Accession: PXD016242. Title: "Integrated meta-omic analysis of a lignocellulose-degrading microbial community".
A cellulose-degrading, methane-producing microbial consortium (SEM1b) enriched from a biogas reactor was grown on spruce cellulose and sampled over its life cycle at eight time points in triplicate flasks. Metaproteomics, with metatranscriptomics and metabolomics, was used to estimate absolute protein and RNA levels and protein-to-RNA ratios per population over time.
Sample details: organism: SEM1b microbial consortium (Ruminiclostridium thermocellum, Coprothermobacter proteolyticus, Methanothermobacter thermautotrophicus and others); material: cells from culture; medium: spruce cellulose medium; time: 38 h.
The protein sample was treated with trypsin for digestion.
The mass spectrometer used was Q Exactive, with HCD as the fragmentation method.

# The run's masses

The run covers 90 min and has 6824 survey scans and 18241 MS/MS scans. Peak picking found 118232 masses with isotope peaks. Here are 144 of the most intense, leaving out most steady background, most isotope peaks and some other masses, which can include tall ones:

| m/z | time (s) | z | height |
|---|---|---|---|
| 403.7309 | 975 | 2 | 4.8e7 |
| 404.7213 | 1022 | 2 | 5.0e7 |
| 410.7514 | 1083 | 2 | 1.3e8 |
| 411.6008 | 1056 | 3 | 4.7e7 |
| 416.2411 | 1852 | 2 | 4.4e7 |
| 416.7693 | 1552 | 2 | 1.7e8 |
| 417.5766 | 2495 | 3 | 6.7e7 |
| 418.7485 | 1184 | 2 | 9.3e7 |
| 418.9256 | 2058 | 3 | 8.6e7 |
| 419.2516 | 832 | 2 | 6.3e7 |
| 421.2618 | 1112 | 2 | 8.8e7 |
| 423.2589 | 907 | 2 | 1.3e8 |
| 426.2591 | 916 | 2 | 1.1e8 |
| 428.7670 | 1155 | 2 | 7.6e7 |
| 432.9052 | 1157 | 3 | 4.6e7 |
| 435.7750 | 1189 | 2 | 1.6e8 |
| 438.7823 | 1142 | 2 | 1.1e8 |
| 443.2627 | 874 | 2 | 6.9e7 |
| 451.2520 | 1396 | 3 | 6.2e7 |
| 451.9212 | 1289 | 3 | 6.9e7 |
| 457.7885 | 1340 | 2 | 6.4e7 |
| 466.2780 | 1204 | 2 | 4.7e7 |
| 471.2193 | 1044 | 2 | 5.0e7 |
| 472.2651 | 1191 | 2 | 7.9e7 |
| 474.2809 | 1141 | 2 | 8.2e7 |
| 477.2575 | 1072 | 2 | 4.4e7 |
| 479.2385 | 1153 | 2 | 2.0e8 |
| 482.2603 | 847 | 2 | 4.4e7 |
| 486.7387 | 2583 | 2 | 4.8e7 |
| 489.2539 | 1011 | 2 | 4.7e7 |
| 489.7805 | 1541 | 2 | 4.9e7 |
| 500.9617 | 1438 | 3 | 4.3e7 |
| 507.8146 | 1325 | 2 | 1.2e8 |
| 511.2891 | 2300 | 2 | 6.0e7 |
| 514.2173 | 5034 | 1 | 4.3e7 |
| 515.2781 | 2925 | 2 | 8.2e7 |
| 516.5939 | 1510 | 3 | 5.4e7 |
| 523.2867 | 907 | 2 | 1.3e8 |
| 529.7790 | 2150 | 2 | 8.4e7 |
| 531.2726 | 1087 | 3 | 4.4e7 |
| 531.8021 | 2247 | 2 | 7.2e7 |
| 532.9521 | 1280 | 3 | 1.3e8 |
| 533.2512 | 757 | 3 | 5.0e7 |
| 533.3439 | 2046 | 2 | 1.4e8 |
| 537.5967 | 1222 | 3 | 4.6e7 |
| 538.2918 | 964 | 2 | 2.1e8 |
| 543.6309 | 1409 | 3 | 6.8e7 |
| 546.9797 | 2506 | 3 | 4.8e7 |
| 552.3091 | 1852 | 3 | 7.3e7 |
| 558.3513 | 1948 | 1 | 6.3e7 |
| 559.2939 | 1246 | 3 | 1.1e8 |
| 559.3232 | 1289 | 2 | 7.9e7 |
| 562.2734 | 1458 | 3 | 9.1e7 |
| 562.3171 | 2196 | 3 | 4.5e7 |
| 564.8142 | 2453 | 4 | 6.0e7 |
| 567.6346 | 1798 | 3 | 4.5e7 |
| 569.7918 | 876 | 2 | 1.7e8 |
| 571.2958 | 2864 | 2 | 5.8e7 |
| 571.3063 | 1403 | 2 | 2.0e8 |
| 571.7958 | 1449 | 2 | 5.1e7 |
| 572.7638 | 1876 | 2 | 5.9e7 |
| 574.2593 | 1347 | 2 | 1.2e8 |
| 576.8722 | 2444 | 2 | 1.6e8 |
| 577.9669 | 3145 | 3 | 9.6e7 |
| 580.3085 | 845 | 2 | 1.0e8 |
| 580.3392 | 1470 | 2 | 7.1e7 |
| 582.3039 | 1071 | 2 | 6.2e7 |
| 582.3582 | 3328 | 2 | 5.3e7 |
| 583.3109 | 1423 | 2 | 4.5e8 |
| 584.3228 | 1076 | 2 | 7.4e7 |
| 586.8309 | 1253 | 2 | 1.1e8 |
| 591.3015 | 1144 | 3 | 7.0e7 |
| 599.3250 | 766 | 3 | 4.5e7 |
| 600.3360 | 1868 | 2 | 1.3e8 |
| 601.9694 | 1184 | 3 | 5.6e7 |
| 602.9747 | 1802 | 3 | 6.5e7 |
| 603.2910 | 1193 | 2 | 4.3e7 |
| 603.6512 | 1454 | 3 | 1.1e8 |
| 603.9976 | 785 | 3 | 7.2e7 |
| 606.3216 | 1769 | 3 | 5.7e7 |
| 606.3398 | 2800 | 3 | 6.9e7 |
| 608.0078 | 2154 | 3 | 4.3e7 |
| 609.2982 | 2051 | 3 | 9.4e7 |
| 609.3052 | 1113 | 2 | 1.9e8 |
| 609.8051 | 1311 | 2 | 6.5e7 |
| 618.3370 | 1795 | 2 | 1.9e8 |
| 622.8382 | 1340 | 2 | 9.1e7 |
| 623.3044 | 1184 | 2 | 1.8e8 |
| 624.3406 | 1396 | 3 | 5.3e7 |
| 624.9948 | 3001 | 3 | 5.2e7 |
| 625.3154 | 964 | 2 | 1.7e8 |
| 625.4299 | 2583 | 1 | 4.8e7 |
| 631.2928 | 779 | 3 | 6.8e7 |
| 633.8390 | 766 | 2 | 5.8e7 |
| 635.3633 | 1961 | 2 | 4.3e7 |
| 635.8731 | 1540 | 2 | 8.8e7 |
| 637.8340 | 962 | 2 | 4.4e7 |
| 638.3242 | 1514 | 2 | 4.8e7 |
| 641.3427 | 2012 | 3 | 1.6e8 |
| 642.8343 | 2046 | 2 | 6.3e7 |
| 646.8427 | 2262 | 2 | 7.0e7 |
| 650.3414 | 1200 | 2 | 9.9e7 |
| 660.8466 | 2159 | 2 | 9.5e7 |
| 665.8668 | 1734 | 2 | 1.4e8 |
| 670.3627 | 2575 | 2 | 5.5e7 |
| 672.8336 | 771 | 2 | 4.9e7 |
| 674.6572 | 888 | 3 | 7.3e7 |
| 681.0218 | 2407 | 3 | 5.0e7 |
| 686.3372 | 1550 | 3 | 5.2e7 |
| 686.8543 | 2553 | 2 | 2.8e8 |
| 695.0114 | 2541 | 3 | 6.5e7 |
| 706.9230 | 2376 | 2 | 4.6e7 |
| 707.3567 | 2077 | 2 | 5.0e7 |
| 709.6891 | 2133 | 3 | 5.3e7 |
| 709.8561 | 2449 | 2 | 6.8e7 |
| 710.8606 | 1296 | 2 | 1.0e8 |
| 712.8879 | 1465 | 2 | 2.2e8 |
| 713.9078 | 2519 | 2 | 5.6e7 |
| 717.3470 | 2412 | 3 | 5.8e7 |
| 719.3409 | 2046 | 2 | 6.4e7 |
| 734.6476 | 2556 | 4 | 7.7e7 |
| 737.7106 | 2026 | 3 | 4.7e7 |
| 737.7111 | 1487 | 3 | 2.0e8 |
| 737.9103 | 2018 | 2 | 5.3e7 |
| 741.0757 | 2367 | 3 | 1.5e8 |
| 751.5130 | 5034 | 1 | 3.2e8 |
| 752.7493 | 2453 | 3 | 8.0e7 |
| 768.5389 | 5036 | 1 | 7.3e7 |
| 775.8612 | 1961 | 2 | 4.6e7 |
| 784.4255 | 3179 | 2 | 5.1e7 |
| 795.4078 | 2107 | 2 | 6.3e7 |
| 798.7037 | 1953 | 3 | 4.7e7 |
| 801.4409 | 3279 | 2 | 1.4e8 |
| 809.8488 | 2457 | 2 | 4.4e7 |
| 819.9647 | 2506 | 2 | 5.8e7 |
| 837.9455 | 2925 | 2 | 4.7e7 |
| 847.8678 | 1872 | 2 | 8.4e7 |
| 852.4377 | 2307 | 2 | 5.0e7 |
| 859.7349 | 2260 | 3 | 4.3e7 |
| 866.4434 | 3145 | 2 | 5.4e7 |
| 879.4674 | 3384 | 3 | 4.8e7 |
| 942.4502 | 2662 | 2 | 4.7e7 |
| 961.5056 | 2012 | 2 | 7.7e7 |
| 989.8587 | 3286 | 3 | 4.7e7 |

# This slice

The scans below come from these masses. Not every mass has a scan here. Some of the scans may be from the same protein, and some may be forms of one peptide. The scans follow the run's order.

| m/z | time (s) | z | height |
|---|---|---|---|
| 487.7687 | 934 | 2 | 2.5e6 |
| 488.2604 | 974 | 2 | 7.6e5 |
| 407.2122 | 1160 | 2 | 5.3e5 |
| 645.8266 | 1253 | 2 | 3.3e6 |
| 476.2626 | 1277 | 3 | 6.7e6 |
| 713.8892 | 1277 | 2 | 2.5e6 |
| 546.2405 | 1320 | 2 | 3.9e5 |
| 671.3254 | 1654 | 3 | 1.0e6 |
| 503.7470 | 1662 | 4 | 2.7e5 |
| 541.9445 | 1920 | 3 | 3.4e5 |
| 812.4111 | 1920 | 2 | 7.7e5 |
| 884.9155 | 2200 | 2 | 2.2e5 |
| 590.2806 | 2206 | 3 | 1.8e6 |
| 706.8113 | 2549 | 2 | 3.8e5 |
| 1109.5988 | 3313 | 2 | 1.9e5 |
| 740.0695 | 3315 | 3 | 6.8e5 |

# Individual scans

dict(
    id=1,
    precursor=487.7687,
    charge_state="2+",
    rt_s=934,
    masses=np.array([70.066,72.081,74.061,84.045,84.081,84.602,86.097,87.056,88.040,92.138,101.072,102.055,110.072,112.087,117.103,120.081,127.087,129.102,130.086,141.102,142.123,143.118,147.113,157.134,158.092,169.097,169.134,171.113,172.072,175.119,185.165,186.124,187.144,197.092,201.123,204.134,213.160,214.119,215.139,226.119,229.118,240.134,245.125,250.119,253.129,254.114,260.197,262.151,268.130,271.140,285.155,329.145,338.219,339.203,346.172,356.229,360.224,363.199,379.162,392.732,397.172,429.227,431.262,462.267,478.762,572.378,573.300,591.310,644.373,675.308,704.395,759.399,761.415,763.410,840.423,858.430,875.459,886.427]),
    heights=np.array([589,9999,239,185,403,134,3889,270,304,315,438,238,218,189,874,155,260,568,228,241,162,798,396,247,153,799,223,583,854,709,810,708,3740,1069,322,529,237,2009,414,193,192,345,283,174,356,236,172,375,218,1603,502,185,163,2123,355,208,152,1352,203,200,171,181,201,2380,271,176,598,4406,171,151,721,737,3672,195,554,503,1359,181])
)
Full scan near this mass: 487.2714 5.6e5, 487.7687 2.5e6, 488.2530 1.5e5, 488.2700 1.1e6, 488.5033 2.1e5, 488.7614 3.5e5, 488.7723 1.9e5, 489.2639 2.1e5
Assigned peaks: 175.119 y1 +R, 262.151 y2 +S, 363.199 y3 +T, 462.267 y4 +V, 591.310 y5 +E, 704.395 y6 +L, 761.415 y7 +G, 875.459 y8 +N, 214.119 b2 +VN, 271.140 b3 +G, 158.092 y1-NH3, 245.125 y2-NH3, 346.172 y3-NH3, 573.300 y5-H2O, 858.430 y8-NH3, 429.227 y8-H2O^2, 197.092 b2-NH3, 253.129 b3-H2O, 254.114 b3-NH3, 186.124 a2, 478.762 precursor-H2O^2, 143.118 int. GL-CO, 171.113 int. GL, 172.072 int. NG, 201.123 int. VT, 229.118 int. EV, 285.155 int. NGL, 72.081 imm(V), 74.061 imm(T), 84.045 imm(E-H2O), 86.097 imm(L/I), 87.056 imm(N), 102.055 imm(E), 112.087 imm(R-NH3)
Rank 1: VNGLEVTSR 99%
Source protein: 3-phosphoshikimate 1-carboxyvinyltransferase (aroA, A3DGD9, Acetivibrio thermocellus)

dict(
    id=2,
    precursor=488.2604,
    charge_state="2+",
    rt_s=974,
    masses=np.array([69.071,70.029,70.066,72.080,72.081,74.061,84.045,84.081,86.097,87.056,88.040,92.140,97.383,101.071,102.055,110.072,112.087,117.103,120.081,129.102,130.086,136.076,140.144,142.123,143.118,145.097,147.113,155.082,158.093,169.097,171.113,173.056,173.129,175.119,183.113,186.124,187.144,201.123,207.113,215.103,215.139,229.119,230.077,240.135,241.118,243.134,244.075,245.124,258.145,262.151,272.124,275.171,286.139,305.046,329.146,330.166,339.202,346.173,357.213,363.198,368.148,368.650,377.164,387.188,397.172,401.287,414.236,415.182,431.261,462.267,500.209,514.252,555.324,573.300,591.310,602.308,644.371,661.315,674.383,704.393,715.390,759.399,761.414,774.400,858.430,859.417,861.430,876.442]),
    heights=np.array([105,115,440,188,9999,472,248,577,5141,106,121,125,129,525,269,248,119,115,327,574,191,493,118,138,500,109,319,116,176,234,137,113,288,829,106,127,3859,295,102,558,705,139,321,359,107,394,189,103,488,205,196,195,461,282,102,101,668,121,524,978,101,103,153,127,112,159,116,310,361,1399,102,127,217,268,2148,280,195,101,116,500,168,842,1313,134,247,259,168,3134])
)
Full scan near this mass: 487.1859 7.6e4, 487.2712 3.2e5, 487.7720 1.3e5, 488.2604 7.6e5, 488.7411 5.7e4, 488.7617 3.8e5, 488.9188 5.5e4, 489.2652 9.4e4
Relative to scan 1, this peptide measures about 0.98 Da heavier. Shared peaks include that scan's y1, y2, y3, y4, y5, y6 and y7. Moved by the same mass: that scan's b2 to 215.103, b3 to 272.124, y8 to 876.442.
Assigned peaks: 175.119 y1 +R, 262.151 y2 +S, 363.198 y3 +T, 462.267 y4 +V, 591.310 y5 +E, 704.393 y6 +L, 761.414 y7 +G, 876.442 y8 +N(deam), 215.103 b2 +VN(deam), 272.124 b3 +G, 514.252 b5 +LE, 158.093 y1-NH3, 245.124 y2-NH3, 346.173 y3-NH3, 573.300 y5-H2O, 858.430 y8-H2O, 859.417 y8-NH3, 143.118 int. GL-CO, 171.113 int. GL, 173.056 int. N(deam)G, 173.129 int. VT-CO, 183.113 int. VT-H2O, 201.123 int. VT, 215.139 int. LE-CO, 229.119 int. EV, 243.134 int. LE, 286.139 int. N(deam)GL, 330.166 int. EVT, 415.182 int. N(deam)GLE, 72.081 imm(V), 74.061 imm(T), 84.045 imm(E-H2O), 86.097 imm(L/I), 102.055 imm(E), 112.087 imm(R-NH3)
Rank 1: VN(deam)GLEVTSR 99%
Source protein: 3-phosphoshikimate 1-carboxyvinyltransferase (aroA, A3DGD9, Acetivibrio thermocellus)

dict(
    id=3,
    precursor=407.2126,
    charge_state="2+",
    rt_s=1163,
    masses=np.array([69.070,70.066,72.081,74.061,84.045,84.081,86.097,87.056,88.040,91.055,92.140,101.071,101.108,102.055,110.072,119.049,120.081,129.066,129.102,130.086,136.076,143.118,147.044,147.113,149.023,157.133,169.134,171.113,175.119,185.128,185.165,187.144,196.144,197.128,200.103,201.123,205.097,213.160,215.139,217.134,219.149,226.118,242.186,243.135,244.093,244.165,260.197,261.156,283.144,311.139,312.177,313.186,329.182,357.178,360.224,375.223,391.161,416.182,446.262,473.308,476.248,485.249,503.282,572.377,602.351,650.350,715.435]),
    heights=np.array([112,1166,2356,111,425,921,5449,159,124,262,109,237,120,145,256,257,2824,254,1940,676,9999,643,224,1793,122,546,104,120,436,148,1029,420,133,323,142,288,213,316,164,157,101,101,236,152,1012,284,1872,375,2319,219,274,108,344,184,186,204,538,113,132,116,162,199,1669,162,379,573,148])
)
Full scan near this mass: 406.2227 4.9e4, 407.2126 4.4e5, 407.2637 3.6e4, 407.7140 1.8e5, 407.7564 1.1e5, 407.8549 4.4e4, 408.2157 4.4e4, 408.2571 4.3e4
Assigned peaks: 147.113 y1 +K, 260.197 y2 +I, 375.223 y3 +D, 446.262 y4 +A, 503.282 y5 +G, 650.350 y6 +F, 311.139 b2 +YF, 129.102 y1-H2O, 130.086 y1-NH3, 242.186 y2-H2O, 283.144 a2, 101.071 int. GA-CO, 129.066 int. GA, 205.097 int. FG, 244.093 int. GAD, 357.178 int. GADI, 391.161 int. FGAD, 84.081 imm(K-NH3), 86.097 imm(L/I), 88.040 imm(D), 101.108 imm(K), 120.081 imm(F), 136.076 imm(Y)
Rank 1: YFGADIK 99%
Source protein: 3-phosphoshikimate 1-carboxyvinyltransferase (aroA, A3DGD9, Acetivibrio thermocellus)

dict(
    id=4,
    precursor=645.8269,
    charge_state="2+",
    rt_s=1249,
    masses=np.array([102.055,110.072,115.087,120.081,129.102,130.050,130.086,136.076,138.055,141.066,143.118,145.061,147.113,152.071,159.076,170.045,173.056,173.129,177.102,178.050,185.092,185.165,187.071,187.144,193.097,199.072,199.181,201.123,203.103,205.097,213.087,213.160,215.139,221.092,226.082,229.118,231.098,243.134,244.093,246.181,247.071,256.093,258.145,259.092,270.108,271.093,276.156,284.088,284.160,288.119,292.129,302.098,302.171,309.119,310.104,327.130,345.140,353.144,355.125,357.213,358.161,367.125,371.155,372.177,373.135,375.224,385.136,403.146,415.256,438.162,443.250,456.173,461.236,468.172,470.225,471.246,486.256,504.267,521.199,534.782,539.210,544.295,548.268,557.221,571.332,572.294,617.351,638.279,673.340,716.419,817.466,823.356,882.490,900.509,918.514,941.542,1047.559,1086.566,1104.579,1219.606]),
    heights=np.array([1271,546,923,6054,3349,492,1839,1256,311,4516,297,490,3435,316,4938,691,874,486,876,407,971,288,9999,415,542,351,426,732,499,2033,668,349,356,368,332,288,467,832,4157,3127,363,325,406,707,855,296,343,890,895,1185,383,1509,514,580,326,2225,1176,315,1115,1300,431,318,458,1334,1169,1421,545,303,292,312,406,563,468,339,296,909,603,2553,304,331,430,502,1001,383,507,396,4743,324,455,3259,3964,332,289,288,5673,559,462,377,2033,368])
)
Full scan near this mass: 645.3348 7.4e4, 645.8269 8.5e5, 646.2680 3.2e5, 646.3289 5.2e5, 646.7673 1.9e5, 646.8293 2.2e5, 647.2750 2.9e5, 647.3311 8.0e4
Assigned peaks: 147.113 y1 +K, 246.181 y2 +V, 375.224 y3 +E, 504.267 y4 +E, 617.351 y5 +I, 716.419 y6 +V, 817.466 y7 +T, 918.514 y8 +T, 1047.559 y9 +E, 1104.579 y10 +G, 1219.606 y11 +D, 187.071 b2 +AD, 244.093 b3 +G, 373.135 b4 +E, 129.102 y1-H2O, 130.086 y1-NH3, 357.213 y3-H2O, 486.256 y4-H2O, 900.509 y8-H2O, 1086.566 y10-H2O, 226.082 b3-H2O, 355.125 b4-H2O, 456.173 b5-H2O, 557.221 b6-H2O, 159.076 a2, 345.140 a4, 145.061 int. DG-CO, 173.056 int. DG, 173.129 int. TV-CO, 185.092 int. TT-H2O, 185.165 int. VI-CO, 201.123 int. TV, 203.103 int. TT, 213.087 int. ET-H2O, 213.160 int. VI, 215.139 int. IE-CO, 229.118 int. EV, 231.098 int. ET, 243.134 int. IE, 259.092 int. EE, 270.108 int. GET-H2O, 284.088 int. DGE-H2O, 284.160 int. TTV-H2O, 288.119 int. GET, 302.098 int. DGE, 302.171 int. TTV, 358.161 int. EEV, 372.177 int. IEE, 403.146 int. DGET, 415.256 int. TTVI, 443.250 int. TVIE, 471.246 int. VIEE, 102.055 imm(E)
Rank 1: ADGETTVIEEVK 99%
Source protein: 3-phosphoshikimate 1-carboxyvinyltransferase (aroA, A3DGD9, Acetivibrio thermocellus)

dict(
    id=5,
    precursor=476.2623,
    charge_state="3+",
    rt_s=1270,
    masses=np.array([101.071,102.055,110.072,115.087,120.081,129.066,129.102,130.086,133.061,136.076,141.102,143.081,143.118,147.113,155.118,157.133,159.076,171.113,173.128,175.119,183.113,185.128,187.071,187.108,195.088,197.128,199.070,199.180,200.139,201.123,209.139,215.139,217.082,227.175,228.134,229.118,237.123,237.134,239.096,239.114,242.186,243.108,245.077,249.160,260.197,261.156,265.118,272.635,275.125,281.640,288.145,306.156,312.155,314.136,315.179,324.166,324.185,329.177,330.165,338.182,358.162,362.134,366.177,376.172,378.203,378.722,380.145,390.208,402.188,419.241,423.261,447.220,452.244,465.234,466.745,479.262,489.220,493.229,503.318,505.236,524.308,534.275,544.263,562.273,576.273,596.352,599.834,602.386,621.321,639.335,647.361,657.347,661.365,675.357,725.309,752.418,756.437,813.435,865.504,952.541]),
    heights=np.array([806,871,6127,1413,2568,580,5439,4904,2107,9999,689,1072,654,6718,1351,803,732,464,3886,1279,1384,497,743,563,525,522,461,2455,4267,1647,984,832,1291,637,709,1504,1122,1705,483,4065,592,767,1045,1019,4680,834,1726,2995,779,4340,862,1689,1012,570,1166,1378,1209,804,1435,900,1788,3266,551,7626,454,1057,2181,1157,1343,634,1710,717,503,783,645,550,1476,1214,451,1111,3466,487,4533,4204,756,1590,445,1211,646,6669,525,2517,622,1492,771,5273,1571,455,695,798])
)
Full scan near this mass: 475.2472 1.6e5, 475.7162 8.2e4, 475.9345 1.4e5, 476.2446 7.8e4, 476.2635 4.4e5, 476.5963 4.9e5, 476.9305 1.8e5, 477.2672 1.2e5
Assigned peaks: 147.113 y1 +K, 260.197 y2 +I, 423.261 y3 +Y, 524.308 y4 +T, 639.335 y5 +D, 752.418 y6 +L, 865.504 y7 +I, 952.541 y8 +S, 239.114 b2 +TH, 376.172 b3 +H, 562.273 b5 +VS, 281.640 b5^2, 675.357 b6 +I, 338.182 b6^2, 129.102 y1-H2O, 130.086 y1-NH3, 242.186 y2-H2O, 621.321 y5-H2O, 358.162 b3-H2O, 229.118 b4-H2O^2, 544.263 b5-H2O, 272.635 b5-H2O^2, 657.347 b6-H2O, 329.177 b6-H2O^2, 534.275 a5, 647.361 a6, 173.128 int. SI-CO, 183.113 int. SI-H2O, 187.108 int. VS, 199.070 int. DT-H2O, 199.180 int. IL-CO, 201.123 int. SI, 209.139 int. HV-CO, 217.082 int. DT, 227.175 int. IL, 237.123 int. TY-CO, 237.134 int. HV, 265.118 int. TY, 275.125 int. HH, 306.156 int. HVS-H2O, 312.155 int. LDT-H2O, 324.166 int. HVS, 330.165 int. LDT, 362.134 int. DTY-H2O, 378.203 int. TYI, 380.145 int. DTY, 493.229 int. LDTY, 110.072 imm(H), 136.076 imm(Y)
Rank 1: THHVSILDTYIK 99%
Source protein: 3-phosphoshikimate 1-carboxyvinyltransferase (aroA, A3DGD9, Acetivibrio thermocellus)

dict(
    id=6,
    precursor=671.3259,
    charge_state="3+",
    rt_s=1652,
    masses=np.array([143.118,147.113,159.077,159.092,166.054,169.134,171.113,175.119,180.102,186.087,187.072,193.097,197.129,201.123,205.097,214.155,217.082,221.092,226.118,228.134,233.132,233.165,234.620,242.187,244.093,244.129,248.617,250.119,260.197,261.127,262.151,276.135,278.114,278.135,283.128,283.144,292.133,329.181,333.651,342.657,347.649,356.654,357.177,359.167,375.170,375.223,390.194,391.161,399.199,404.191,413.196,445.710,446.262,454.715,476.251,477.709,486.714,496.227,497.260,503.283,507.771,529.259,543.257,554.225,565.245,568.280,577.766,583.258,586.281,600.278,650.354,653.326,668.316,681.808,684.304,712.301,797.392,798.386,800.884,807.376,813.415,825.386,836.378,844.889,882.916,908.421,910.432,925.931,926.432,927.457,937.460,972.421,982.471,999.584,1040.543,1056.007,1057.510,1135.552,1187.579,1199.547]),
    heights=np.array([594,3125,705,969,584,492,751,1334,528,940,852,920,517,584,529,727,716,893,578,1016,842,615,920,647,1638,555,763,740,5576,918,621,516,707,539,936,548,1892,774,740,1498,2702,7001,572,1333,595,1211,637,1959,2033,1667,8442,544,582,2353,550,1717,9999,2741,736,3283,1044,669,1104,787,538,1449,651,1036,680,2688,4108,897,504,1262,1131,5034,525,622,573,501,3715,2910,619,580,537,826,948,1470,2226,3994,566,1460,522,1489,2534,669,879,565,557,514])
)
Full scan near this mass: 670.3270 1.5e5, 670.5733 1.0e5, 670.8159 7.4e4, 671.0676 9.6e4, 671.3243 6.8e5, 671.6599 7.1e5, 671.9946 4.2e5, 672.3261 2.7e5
Compared with scan 3, this peptide measures about 1198.55 Da heavier. The peaks in common include scan 3's y1, y2, y3, y4, y5 and y6.
Assigned peaks: 147.113 y1 +K, 260.197 y2 +I, 375.223 y3 +D, 446.262 y4 +A, 503.283 y5 +G, 650.354 y6 +F, 813.415 y7 +Y, 927.457 y8 +N, 1040.543 y9 +L, 1187.579 y10 +M(ox), 359.167 b3 +SRD, 496.227 b4 +H, 248.617 b4^2, 583.258 b5 +S, 292.133 b5^2, 712.301 b6 +E, 356.654 b6^2, 825.386 b7 +L, 413.196 b7^2, 972.421 b8 +M(ox), 486.714 b8^2, 543.257 b9^2 +L, 1199.547 b10 +N, 600.278 b10^2, 681.808 b11^2 +Y, 242.187 y2-H2O, 910.432 y8-NH3, 565.245 b5-H2O, 283.128 b5-H2O^2, 347.649 b6-H2O^2, 807.376 b7-H2O, 404.191 b7-H2O^2, 908.421 b8-CH4SO, 477.709 b8-H2O^2, 1135.552 b10-CH4SO, 684.304 a6, 797.392 a7, 159.077 int. AD-CO, 187.072 int. AD, 205.097 int. FG, 217.082 int. SE, 228.134 int. LN, 233.132 int. LM(ox)-CO, 244.093 int. GAD, 250.119 int. NY-CO, 261.127 int. LM(ox), 276.135 int. FGA, 278.114 int. NY, 357.177 int. GADI, 375.170 int. M(ox)LN, 391.161 int. FGAD
Rank 1: SRDHSELM(ox)LNYFGADIK 99%
Source protein: 3-phosphoshikimate 1-carboxyvinyltransferase (aroA, A3DGD9, Acetivibrio thermocellus)

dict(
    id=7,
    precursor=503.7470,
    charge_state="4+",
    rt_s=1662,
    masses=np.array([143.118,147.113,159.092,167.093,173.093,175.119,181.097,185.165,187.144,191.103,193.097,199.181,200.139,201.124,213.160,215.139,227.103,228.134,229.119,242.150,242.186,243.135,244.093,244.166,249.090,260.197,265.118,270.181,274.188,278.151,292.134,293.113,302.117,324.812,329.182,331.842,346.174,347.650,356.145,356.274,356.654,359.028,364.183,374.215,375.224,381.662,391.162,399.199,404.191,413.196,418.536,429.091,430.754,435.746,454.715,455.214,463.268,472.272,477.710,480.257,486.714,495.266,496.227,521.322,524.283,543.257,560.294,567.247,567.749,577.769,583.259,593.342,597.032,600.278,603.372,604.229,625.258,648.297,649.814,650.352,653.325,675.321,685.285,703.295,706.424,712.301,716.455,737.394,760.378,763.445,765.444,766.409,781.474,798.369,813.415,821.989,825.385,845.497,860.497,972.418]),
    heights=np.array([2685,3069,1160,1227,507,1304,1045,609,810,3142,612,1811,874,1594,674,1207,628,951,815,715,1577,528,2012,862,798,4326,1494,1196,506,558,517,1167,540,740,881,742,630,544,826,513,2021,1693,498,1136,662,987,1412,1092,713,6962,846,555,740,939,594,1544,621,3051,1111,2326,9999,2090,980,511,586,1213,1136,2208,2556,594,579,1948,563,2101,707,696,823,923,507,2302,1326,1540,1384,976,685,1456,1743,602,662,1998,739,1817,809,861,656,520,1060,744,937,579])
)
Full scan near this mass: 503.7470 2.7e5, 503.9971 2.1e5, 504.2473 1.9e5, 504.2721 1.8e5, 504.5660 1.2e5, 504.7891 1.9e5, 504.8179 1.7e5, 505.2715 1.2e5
Same neutral mass as scan 6, in a different charge state and at about the same time. The peaks in common include that scan's b8^2, b9^2, b10^2, y1, y2, y3, y6 and y7.
Assigned peaks: 147.113 y1 +K, 260.197 y2 +I, 375.224 y3 +D, 650.352 y6 +FGA, 813.415 y7 +Y, 496.227 b4, 583.259 b5 +S, 292.134 b5^2, 712.301 b6 +E, 356.654 b6^2, 825.385 b7 +L, 413.196 b7^2, 972.418 b8 +M(ox), 486.714 b8^2, 324.812 b8^3, 543.257 b9^2 +L, 600.278 b10^2 +N, 242.186 y2-H2O, 347.650 b6-H2O^2, 404.191 b7-H2O^2, 477.710 b8-H2O^2, 244.093 int. GAD, 391.162 int. FGAD
Rank 1: SRDHSELM(ox)LNYFGADIK 99%
Source protein: 3-phosphoshikimate 1-carboxyvinyltransferase (aroA, A3DGD9, Acetivibrio thermocellus)
Probable second peptide in the scan: FKDAADIADWAQR (3+, m/z 502.92): 175.119 y1, 374.215 y3, 560.294 y4, 648.297 b6, 675.321 y5

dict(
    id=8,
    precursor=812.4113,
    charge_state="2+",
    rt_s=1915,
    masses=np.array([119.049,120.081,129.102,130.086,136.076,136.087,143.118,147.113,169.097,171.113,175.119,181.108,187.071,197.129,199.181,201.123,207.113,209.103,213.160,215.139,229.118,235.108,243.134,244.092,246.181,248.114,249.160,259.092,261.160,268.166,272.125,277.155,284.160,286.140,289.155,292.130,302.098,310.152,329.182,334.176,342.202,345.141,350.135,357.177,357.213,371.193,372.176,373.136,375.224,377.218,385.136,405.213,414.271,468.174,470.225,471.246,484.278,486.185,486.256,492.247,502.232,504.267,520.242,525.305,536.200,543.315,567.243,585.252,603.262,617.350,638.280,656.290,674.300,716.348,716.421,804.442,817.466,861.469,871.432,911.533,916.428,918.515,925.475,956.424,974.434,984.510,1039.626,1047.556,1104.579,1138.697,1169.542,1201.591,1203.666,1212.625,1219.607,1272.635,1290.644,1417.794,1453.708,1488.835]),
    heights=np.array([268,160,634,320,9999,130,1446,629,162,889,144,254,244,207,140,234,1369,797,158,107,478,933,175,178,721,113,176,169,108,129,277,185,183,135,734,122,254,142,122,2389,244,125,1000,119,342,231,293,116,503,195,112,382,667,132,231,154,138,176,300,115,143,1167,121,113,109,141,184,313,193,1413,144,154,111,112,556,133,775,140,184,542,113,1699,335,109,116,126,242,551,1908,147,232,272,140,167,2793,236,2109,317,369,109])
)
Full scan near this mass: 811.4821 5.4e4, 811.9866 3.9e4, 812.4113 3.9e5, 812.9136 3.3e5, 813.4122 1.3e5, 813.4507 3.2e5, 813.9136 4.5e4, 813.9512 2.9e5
Against scan 4, this peptide measures about 333.17 Da heavier. Recurring here: scan 4's y4, y5, y6, y7, y8, y9, y10 and y11. Moved by the same mass: that scan's b2 to 520.242 (b5 here).
Assigned peaks: 147.113 y1 +K, 246.181 y2 +V, 375.224 y3 +E, 504.267 y4 +E, 617.350 y5 +I, 716.421 y6 +V, 817.466 y7 +T, 918.515 y8 +T, 1047.556 y9 +E, 1104.579 y10 +G, 1219.607 y11 +D, 1290.644 y12 +A, 1453.708 y13 +Y, 171.113 b2 +GL, 334.176 b3 +Y, 405.213 b4 +A, 520.242 b5 +D, 129.102 y1-H2O, 130.086 y1-NH3, 357.213 y3-H2O, 486.256 y4-H2O, 1201.591 y11-H2O, 1272.635 y12-H2O, 502.232 b5-H2O, 143.118 a2, 377.218 a4, 492.247 a5, 187.071 int. AD, 201.123 int. TV, 207.113 int. YA-CO, 213.160 int. VI, 215.139 int. IE-CO, 229.118 int. EV, 235.108 int. YA, 243.134 int. IE, 244.092 int. ADG, 249.160 int. LY-CO, 259.092 int. EE, 277.155 int. LY, 302.098 int. DGE, 342.202 int. VIE, 350.135 int. YAD, 372.176 int. IEE, 373.136 int. ADGE, 471.246 int. VIEE, 136.076 imm(Y)
Rank 1: GLYADGETTVIEEVK 99%
Source protein: 3-phosphoshikimate 1-carboxyvinyltransferase (aroA, A3DGD9, Acetivibrio thermocellus)

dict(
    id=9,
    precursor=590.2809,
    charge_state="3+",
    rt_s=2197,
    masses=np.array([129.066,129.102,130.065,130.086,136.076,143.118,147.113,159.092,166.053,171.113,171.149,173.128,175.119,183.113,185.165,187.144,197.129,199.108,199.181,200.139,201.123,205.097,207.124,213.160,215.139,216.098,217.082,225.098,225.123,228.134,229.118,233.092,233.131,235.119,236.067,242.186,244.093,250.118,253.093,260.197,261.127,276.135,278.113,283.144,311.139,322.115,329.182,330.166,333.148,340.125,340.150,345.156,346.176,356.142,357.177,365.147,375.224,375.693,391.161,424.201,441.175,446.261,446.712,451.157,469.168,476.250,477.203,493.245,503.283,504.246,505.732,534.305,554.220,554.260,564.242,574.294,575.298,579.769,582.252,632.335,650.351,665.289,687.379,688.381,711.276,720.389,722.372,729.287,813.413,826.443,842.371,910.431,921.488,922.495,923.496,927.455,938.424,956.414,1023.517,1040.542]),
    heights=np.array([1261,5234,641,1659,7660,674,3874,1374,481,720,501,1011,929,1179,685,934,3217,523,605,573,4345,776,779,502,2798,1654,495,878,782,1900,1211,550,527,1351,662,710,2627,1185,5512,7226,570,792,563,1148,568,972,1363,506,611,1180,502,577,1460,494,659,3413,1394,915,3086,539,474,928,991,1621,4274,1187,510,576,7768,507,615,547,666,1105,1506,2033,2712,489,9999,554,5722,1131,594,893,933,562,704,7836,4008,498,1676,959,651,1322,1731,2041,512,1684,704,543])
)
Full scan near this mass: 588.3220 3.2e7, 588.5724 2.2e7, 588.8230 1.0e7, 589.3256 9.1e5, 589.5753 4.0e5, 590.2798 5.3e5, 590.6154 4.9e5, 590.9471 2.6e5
Relative to scan 6, the neutral mass is about 243.14 Da lighter. Recurring here: that scan's y2, y3, y4, y5, y6, y7, y8 and y9. Moved by the same mass: scan 6's b4 to 253.093 (b2 here), b5 to 340.125 (b3 here), b6 to 469.168 (b4 here), b7 to 582.252 (b5 here), b8 to 729.287 (b6 here).
Assigned peaks: 147.113 y1 +K, 260.197 y2 +I, 375.224 y3 +D, 446.261 y4 +A, 503.283 y5 +G, 650.351 y6 +F, 813.413 y7 +Y, 927.455 y8 +N, 1040.542 y9 +L, 253.093 b2 +DH, 340.125 b3 +S, 469.168 b4 +E, 582.252 b5 +L, 729.287 b6 +M(ox), 365.147 b6^2, 842.371 b7 +L, 956.414 b8 +N, 129.102 y1-H2O, 130.086 y1-NH3, 242.186 y2-H2O, 632.335 y6-H2O, 910.431 y8-NH3, 1023.517 y9-NH3, 322.115 b3-H2O, 451.157 b4-H2O, 564.242 b5-H2O, 665.289 b6-CH4SO, 711.276 b6-H2O, 356.142 b6-H2O^2, 225.098 a2, 441.175 a4, 554.260 a5, 129.066 int. GA, 200.139 int. LN-CO, 201.123 int. DI-CO, 205.097 int. FG, 217.082 int. SE, 228.134 int. LN, 229.118 int. DI, 233.131 int. LM(ox)-CO, 244.093 int. GAD, 250.118 int. NY-CO, 261.127 int. LM(ox), 276.135 int. FGA, 278.113 int. NY, 283.144 int. YF-CO, 311.139 int. YF, 330.166 int. SEL, 357.177 int. GADI, 391.161 int. FGAD, 477.203 int. SELM(ox), 136.076 imm(Y)
Rank 1: DHSELM(ox)LNYFGADIK 99%
Source protein: 3-phosphoshikimate 1-carboxyvinyltransferase (aroA, A3DGD9, Acetivibrio thermocellus)

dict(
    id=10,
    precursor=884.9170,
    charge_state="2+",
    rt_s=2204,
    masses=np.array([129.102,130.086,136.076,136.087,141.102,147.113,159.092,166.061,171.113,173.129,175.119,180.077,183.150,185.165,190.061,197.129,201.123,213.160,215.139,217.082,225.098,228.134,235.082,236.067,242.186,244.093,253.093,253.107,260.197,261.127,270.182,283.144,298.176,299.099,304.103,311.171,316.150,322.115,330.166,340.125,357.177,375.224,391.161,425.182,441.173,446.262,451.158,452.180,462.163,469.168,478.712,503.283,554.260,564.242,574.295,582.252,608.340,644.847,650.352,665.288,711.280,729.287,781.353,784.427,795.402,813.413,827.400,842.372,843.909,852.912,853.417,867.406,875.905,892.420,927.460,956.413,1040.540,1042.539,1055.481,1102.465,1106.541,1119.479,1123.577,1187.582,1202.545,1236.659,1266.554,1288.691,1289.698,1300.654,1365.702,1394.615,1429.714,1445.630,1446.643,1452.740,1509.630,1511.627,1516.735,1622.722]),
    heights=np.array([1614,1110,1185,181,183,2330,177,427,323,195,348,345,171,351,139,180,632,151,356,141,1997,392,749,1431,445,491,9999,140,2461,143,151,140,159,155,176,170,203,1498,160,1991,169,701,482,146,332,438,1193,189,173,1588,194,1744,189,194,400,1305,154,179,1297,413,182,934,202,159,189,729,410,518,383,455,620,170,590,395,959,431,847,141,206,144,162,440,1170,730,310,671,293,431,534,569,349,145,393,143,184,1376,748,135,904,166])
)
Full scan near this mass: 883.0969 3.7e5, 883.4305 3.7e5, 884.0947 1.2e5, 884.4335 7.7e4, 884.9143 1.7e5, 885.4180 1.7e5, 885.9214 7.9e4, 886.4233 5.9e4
The same neutral mass as scan 9, in a different charge state and at about the same time. Recurring here: that scan's y2, y3, y4, y5, y6, y7, y8 and y9.
Assigned peaks: 147.113 y1 +K, 260.197 y2 +I, 375.224 y3 +D, 446.262 y4 +A, 503.283 y5 +G, 650.352 y6 +F, 813.413 y7 +Y, 927.460 y8 +N, 1040.540 y9 +L, 1187.582 y10 +M(ox), 1300.654 y11 +L, 1429.714 y12 +E, 1516.735 y13 +S, 827.400 y14^2 +H, 253.093 b2 +DH, 340.125 b3 +S, 469.168 b4 +E, 582.252 b5 +L, 729.287 b6 +M(ox), 842.372 b7 +L, 956.413 b8 +N, 478.712 b8^2, 1119.479 b9 +Y, 1266.554 b10 +F, 1394.615 b12 +GA, 1509.630 b13 +D, 1622.722 b14 +I, 129.102 y1-H2O, 130.086 y1-NH3, 242.186 y2-H2O, 795.402 y7-H2O, 1123.577 y10-CH4SO, 1236.659 y11-CH4SO, 1365.702 y12-CH4SO, 1452.740 y13-CH4SO, 235.082 b2-H2O, 322.115 b3-H2O, 451.158 b4-H2O, 564.242 b5-H2O, 665.288 b6-CH4SO, 711.280 b6-H2O, 892.420 b8-CH4SO, 1055.481 b9-CH4SO, 1202.545 b10-CH4SO, 1445.630 b13-CH4SO, 225.098 a2, 441.173 a4, 554.260 a5, 852.912 precursor-CH4SO^2, 875.905 precursor-H2O^2, 217.082 int. SE, 228.134 int. LN, 244.093 int. GAD, 261.127 int. LM(ox), 330.166 int. SEL, 357.177 int. GADI, 391.161 int. FGAD, 425.182 int. NYF, 136.076 imm(Y), 853.417 precursor-CH4SO^2 iso1, 1446.643 b13-CH4SO iso1
Rank 1: DHSELM(ox)LNYFGADIK 99%
Source protein: 3-phosphoshikimate 1-carboxyvinyltransferase (aroA, A3DGD9, Acetivibrio thermocellus)

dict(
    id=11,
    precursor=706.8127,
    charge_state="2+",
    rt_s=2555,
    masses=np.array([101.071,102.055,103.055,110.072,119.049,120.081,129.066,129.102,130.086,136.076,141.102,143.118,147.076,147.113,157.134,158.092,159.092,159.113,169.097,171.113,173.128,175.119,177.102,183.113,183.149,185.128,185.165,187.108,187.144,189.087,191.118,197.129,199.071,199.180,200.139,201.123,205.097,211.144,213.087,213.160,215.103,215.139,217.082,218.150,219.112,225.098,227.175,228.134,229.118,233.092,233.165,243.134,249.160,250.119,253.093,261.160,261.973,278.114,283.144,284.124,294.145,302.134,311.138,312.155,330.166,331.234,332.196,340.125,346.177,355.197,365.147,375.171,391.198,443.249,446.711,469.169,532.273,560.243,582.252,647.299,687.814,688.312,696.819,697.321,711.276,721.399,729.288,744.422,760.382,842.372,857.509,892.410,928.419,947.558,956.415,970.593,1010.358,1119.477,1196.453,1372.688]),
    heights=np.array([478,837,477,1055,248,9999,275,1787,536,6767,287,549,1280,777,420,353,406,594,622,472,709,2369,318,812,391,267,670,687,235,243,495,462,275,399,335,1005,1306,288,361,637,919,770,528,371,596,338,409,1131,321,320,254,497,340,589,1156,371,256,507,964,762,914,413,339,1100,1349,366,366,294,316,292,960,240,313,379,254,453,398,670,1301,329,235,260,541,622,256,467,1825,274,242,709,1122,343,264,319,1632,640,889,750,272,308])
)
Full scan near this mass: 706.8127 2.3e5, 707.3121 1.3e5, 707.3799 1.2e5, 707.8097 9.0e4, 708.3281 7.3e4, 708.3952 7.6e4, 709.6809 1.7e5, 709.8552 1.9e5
Against scan 10, this peptide measures about 356.21 Da lighter. The peaks in common include scan 10's b2, b3, b4, b5, b6, b7, b8 and b9. Moved by the same mass: scan 10's y5 to 147.076 (y2 here), y6 to 294.145 (y3 here).
Assigned peaks: 147.076 y2 +GA, 294.145 y3 +F, 253.093 b2 +DH, 340.125 b3 +S, 469.169 b4 +E, 582.252 b5 +L, 729.288 b6 +M(ox), 365.147 b6^2, 842.372 b7 +L, 956.415 b8 +N, 1119.477 b9 +Y, 560.243 b9^2, 129.066 y2-H2O, 711.276 b6-H2O, 892.410 b8-CH4SO, 225.098 a2, 928.419 a8, 177.102 int. FG-CO, 189.087 int. SE-CO, 199.071 int. SE-H2O, 200.139 int. LN-CO, 205.097 int. FG, 215.139 int. EL-CO, 217.082 int. SE, 228.134 int. LN, 243.134 int. EL, 250.119 int. NY-CO, 278.114 int. NY, 283.144 int. YF-CO, 311.138 int. YF, 312.155 int. SEL-H2O, 330.166 int. SEL, 375.171 int. M(ox)LN, 391.198 int. LNY, 102.055 imm(E), 110.072 imm(H), 120.081 imm(F), 136.076 imm(Y)
Rank 1: DHSELM(ox)LNYFGA 99%
Source protein: 3-phosphoshikimate 1-carboxyvinyltransferase (aroA, A3DGD9, Acetivibrio thermocellus)

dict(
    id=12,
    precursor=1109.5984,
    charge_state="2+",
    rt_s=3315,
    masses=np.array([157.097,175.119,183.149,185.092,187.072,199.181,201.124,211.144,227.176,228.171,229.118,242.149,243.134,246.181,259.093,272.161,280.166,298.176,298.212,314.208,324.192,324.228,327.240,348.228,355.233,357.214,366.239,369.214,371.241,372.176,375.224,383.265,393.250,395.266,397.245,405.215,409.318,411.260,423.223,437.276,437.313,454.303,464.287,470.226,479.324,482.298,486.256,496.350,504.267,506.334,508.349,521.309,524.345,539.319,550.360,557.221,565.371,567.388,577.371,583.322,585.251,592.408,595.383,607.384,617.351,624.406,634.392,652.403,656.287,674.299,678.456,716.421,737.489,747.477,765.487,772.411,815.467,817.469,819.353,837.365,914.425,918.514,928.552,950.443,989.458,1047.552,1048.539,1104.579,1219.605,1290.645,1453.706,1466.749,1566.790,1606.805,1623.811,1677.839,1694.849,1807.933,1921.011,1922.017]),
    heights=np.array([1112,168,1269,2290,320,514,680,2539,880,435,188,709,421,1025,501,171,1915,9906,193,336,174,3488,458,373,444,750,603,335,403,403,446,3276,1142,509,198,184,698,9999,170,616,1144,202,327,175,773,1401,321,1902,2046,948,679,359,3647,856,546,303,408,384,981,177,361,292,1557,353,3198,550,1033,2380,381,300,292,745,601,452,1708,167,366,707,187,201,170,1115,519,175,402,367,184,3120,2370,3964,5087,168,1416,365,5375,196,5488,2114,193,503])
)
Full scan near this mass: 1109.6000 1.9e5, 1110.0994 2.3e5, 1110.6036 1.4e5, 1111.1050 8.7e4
Relative to scan 8, the neutral mass is about 594.37 Da heavier. The peaks in common include that scan's y6, y7, y8, y9, y10, y11, y12 and y13. Shifted by that mass: scan 8's b2 to 765.487 (b8 here), b3 to 928.552 (b9 here).
Assigned peaks: 246.181 y2 +VK, 375.224 y3 +E, 504.267 y4 +E, 617.351 y5 +I, 716.421 y6 +V, 817.469 y7 +T, 918.514 y8 +T, 1047.552 y9 +E, 1104.579 y10 +G, 1219.605 y11 +D, 1290.645 y12 +A, 1453.706 y13 +Y, 1566.790 y14 +L, 1623.811 y15 +G, 1694.849 y16 +A, 1807.933 y17 +I, 1921.011 y18 +L, 185.092 b2 +SP, 298.176 b3 +L, 411.260 b4 +L, 524.345 b5 +I, 595.383 b6 +A, 652.403 b7 +G, 765.487 b8 +L, 928.552 b9 +Y, 228.171 y2-H2O, 357.214 y3-H2O, 486.256 y4-H2O, 280.166 b3-H2O, 393.250 b4-H2O, 506.334 b5-H2O, 577.371 b6-H2O, 634.392 b7-H2O, 747.477 b8-H2O, 157.097 a2, 383.265 a4, 496.350 a5, 567.388 a6, 624.406 a7, 737.489 a8, 183.149 int. PL-CO, 187.072 int. AD, 199.181 int. LL-CO, 201.124 int. TV, 211.144 int. PL, 227.176 int. LL, 229.118 int. EV, 242.149 int. IAG, 243.134 int. IE, 259.093 int. EE, 298.212 int. LIA, 314.208 int. TVI, 324.228 int. PLL, 355.233 int. LIAG, 372.176 int. IEE, 405.215 int. AGLY, 437.313 int. PLLI, 508.349 int. PLLIA, 565.371 int. PLLIAG
Rank 1: SPLLIAGLYADGETTVIEEVK 99%
Source protein: 3-phosphoshikimate 1-carboxyvinyltransferase (aroA, A3DGD9, Acetivibrio thermocellus)

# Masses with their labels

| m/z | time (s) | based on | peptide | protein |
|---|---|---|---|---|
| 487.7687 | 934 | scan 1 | VNGLEVTSR | aroA |
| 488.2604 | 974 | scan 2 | VN(deam)GLEVTSR | aroA |
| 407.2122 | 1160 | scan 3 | YFGADIK | aroA |
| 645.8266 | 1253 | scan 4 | ADGETTVIEEVK | aroA |
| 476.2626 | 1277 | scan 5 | THHVSILDTYIK | aroA |
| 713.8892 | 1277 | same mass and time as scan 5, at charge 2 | THHVSILDTYIK | aroA |
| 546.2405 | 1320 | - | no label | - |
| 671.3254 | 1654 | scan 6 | SRDHSELM(ox)LNYFGADIK | aroA |
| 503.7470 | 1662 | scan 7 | SRDHSELM(ox)LNYFGADIK | aroA |
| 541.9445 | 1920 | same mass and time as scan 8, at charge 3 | GLYADGETTVIEEVK | aroA |
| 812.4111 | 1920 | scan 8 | GLYADGETTVIEEVK | aroA |
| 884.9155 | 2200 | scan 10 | DHSELM(ox)LNYFGADIK | aroA |
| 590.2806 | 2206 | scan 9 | DHSELM(ox)LNYFGADIK | aroA |
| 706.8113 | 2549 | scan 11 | DHSELM(ox)LNYFGA | aroA |
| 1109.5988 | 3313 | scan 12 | SPLLIAGLYADGETTVIEEVK | aroA |
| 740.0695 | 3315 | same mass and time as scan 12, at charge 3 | SPLLIAGLYADGETTVIEEVK | aroA |

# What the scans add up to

- Scans 1, 2, 3, 4, 5, 6, 7, 8, 9, 10, 11 and 12: 9 peptides of 3-phosphoshikimate 1-carboxyvinyltransferase (aroA, A3DGD9, Acetivibrio thermocellus). These scans cover residues 157-215 of its 423 residues.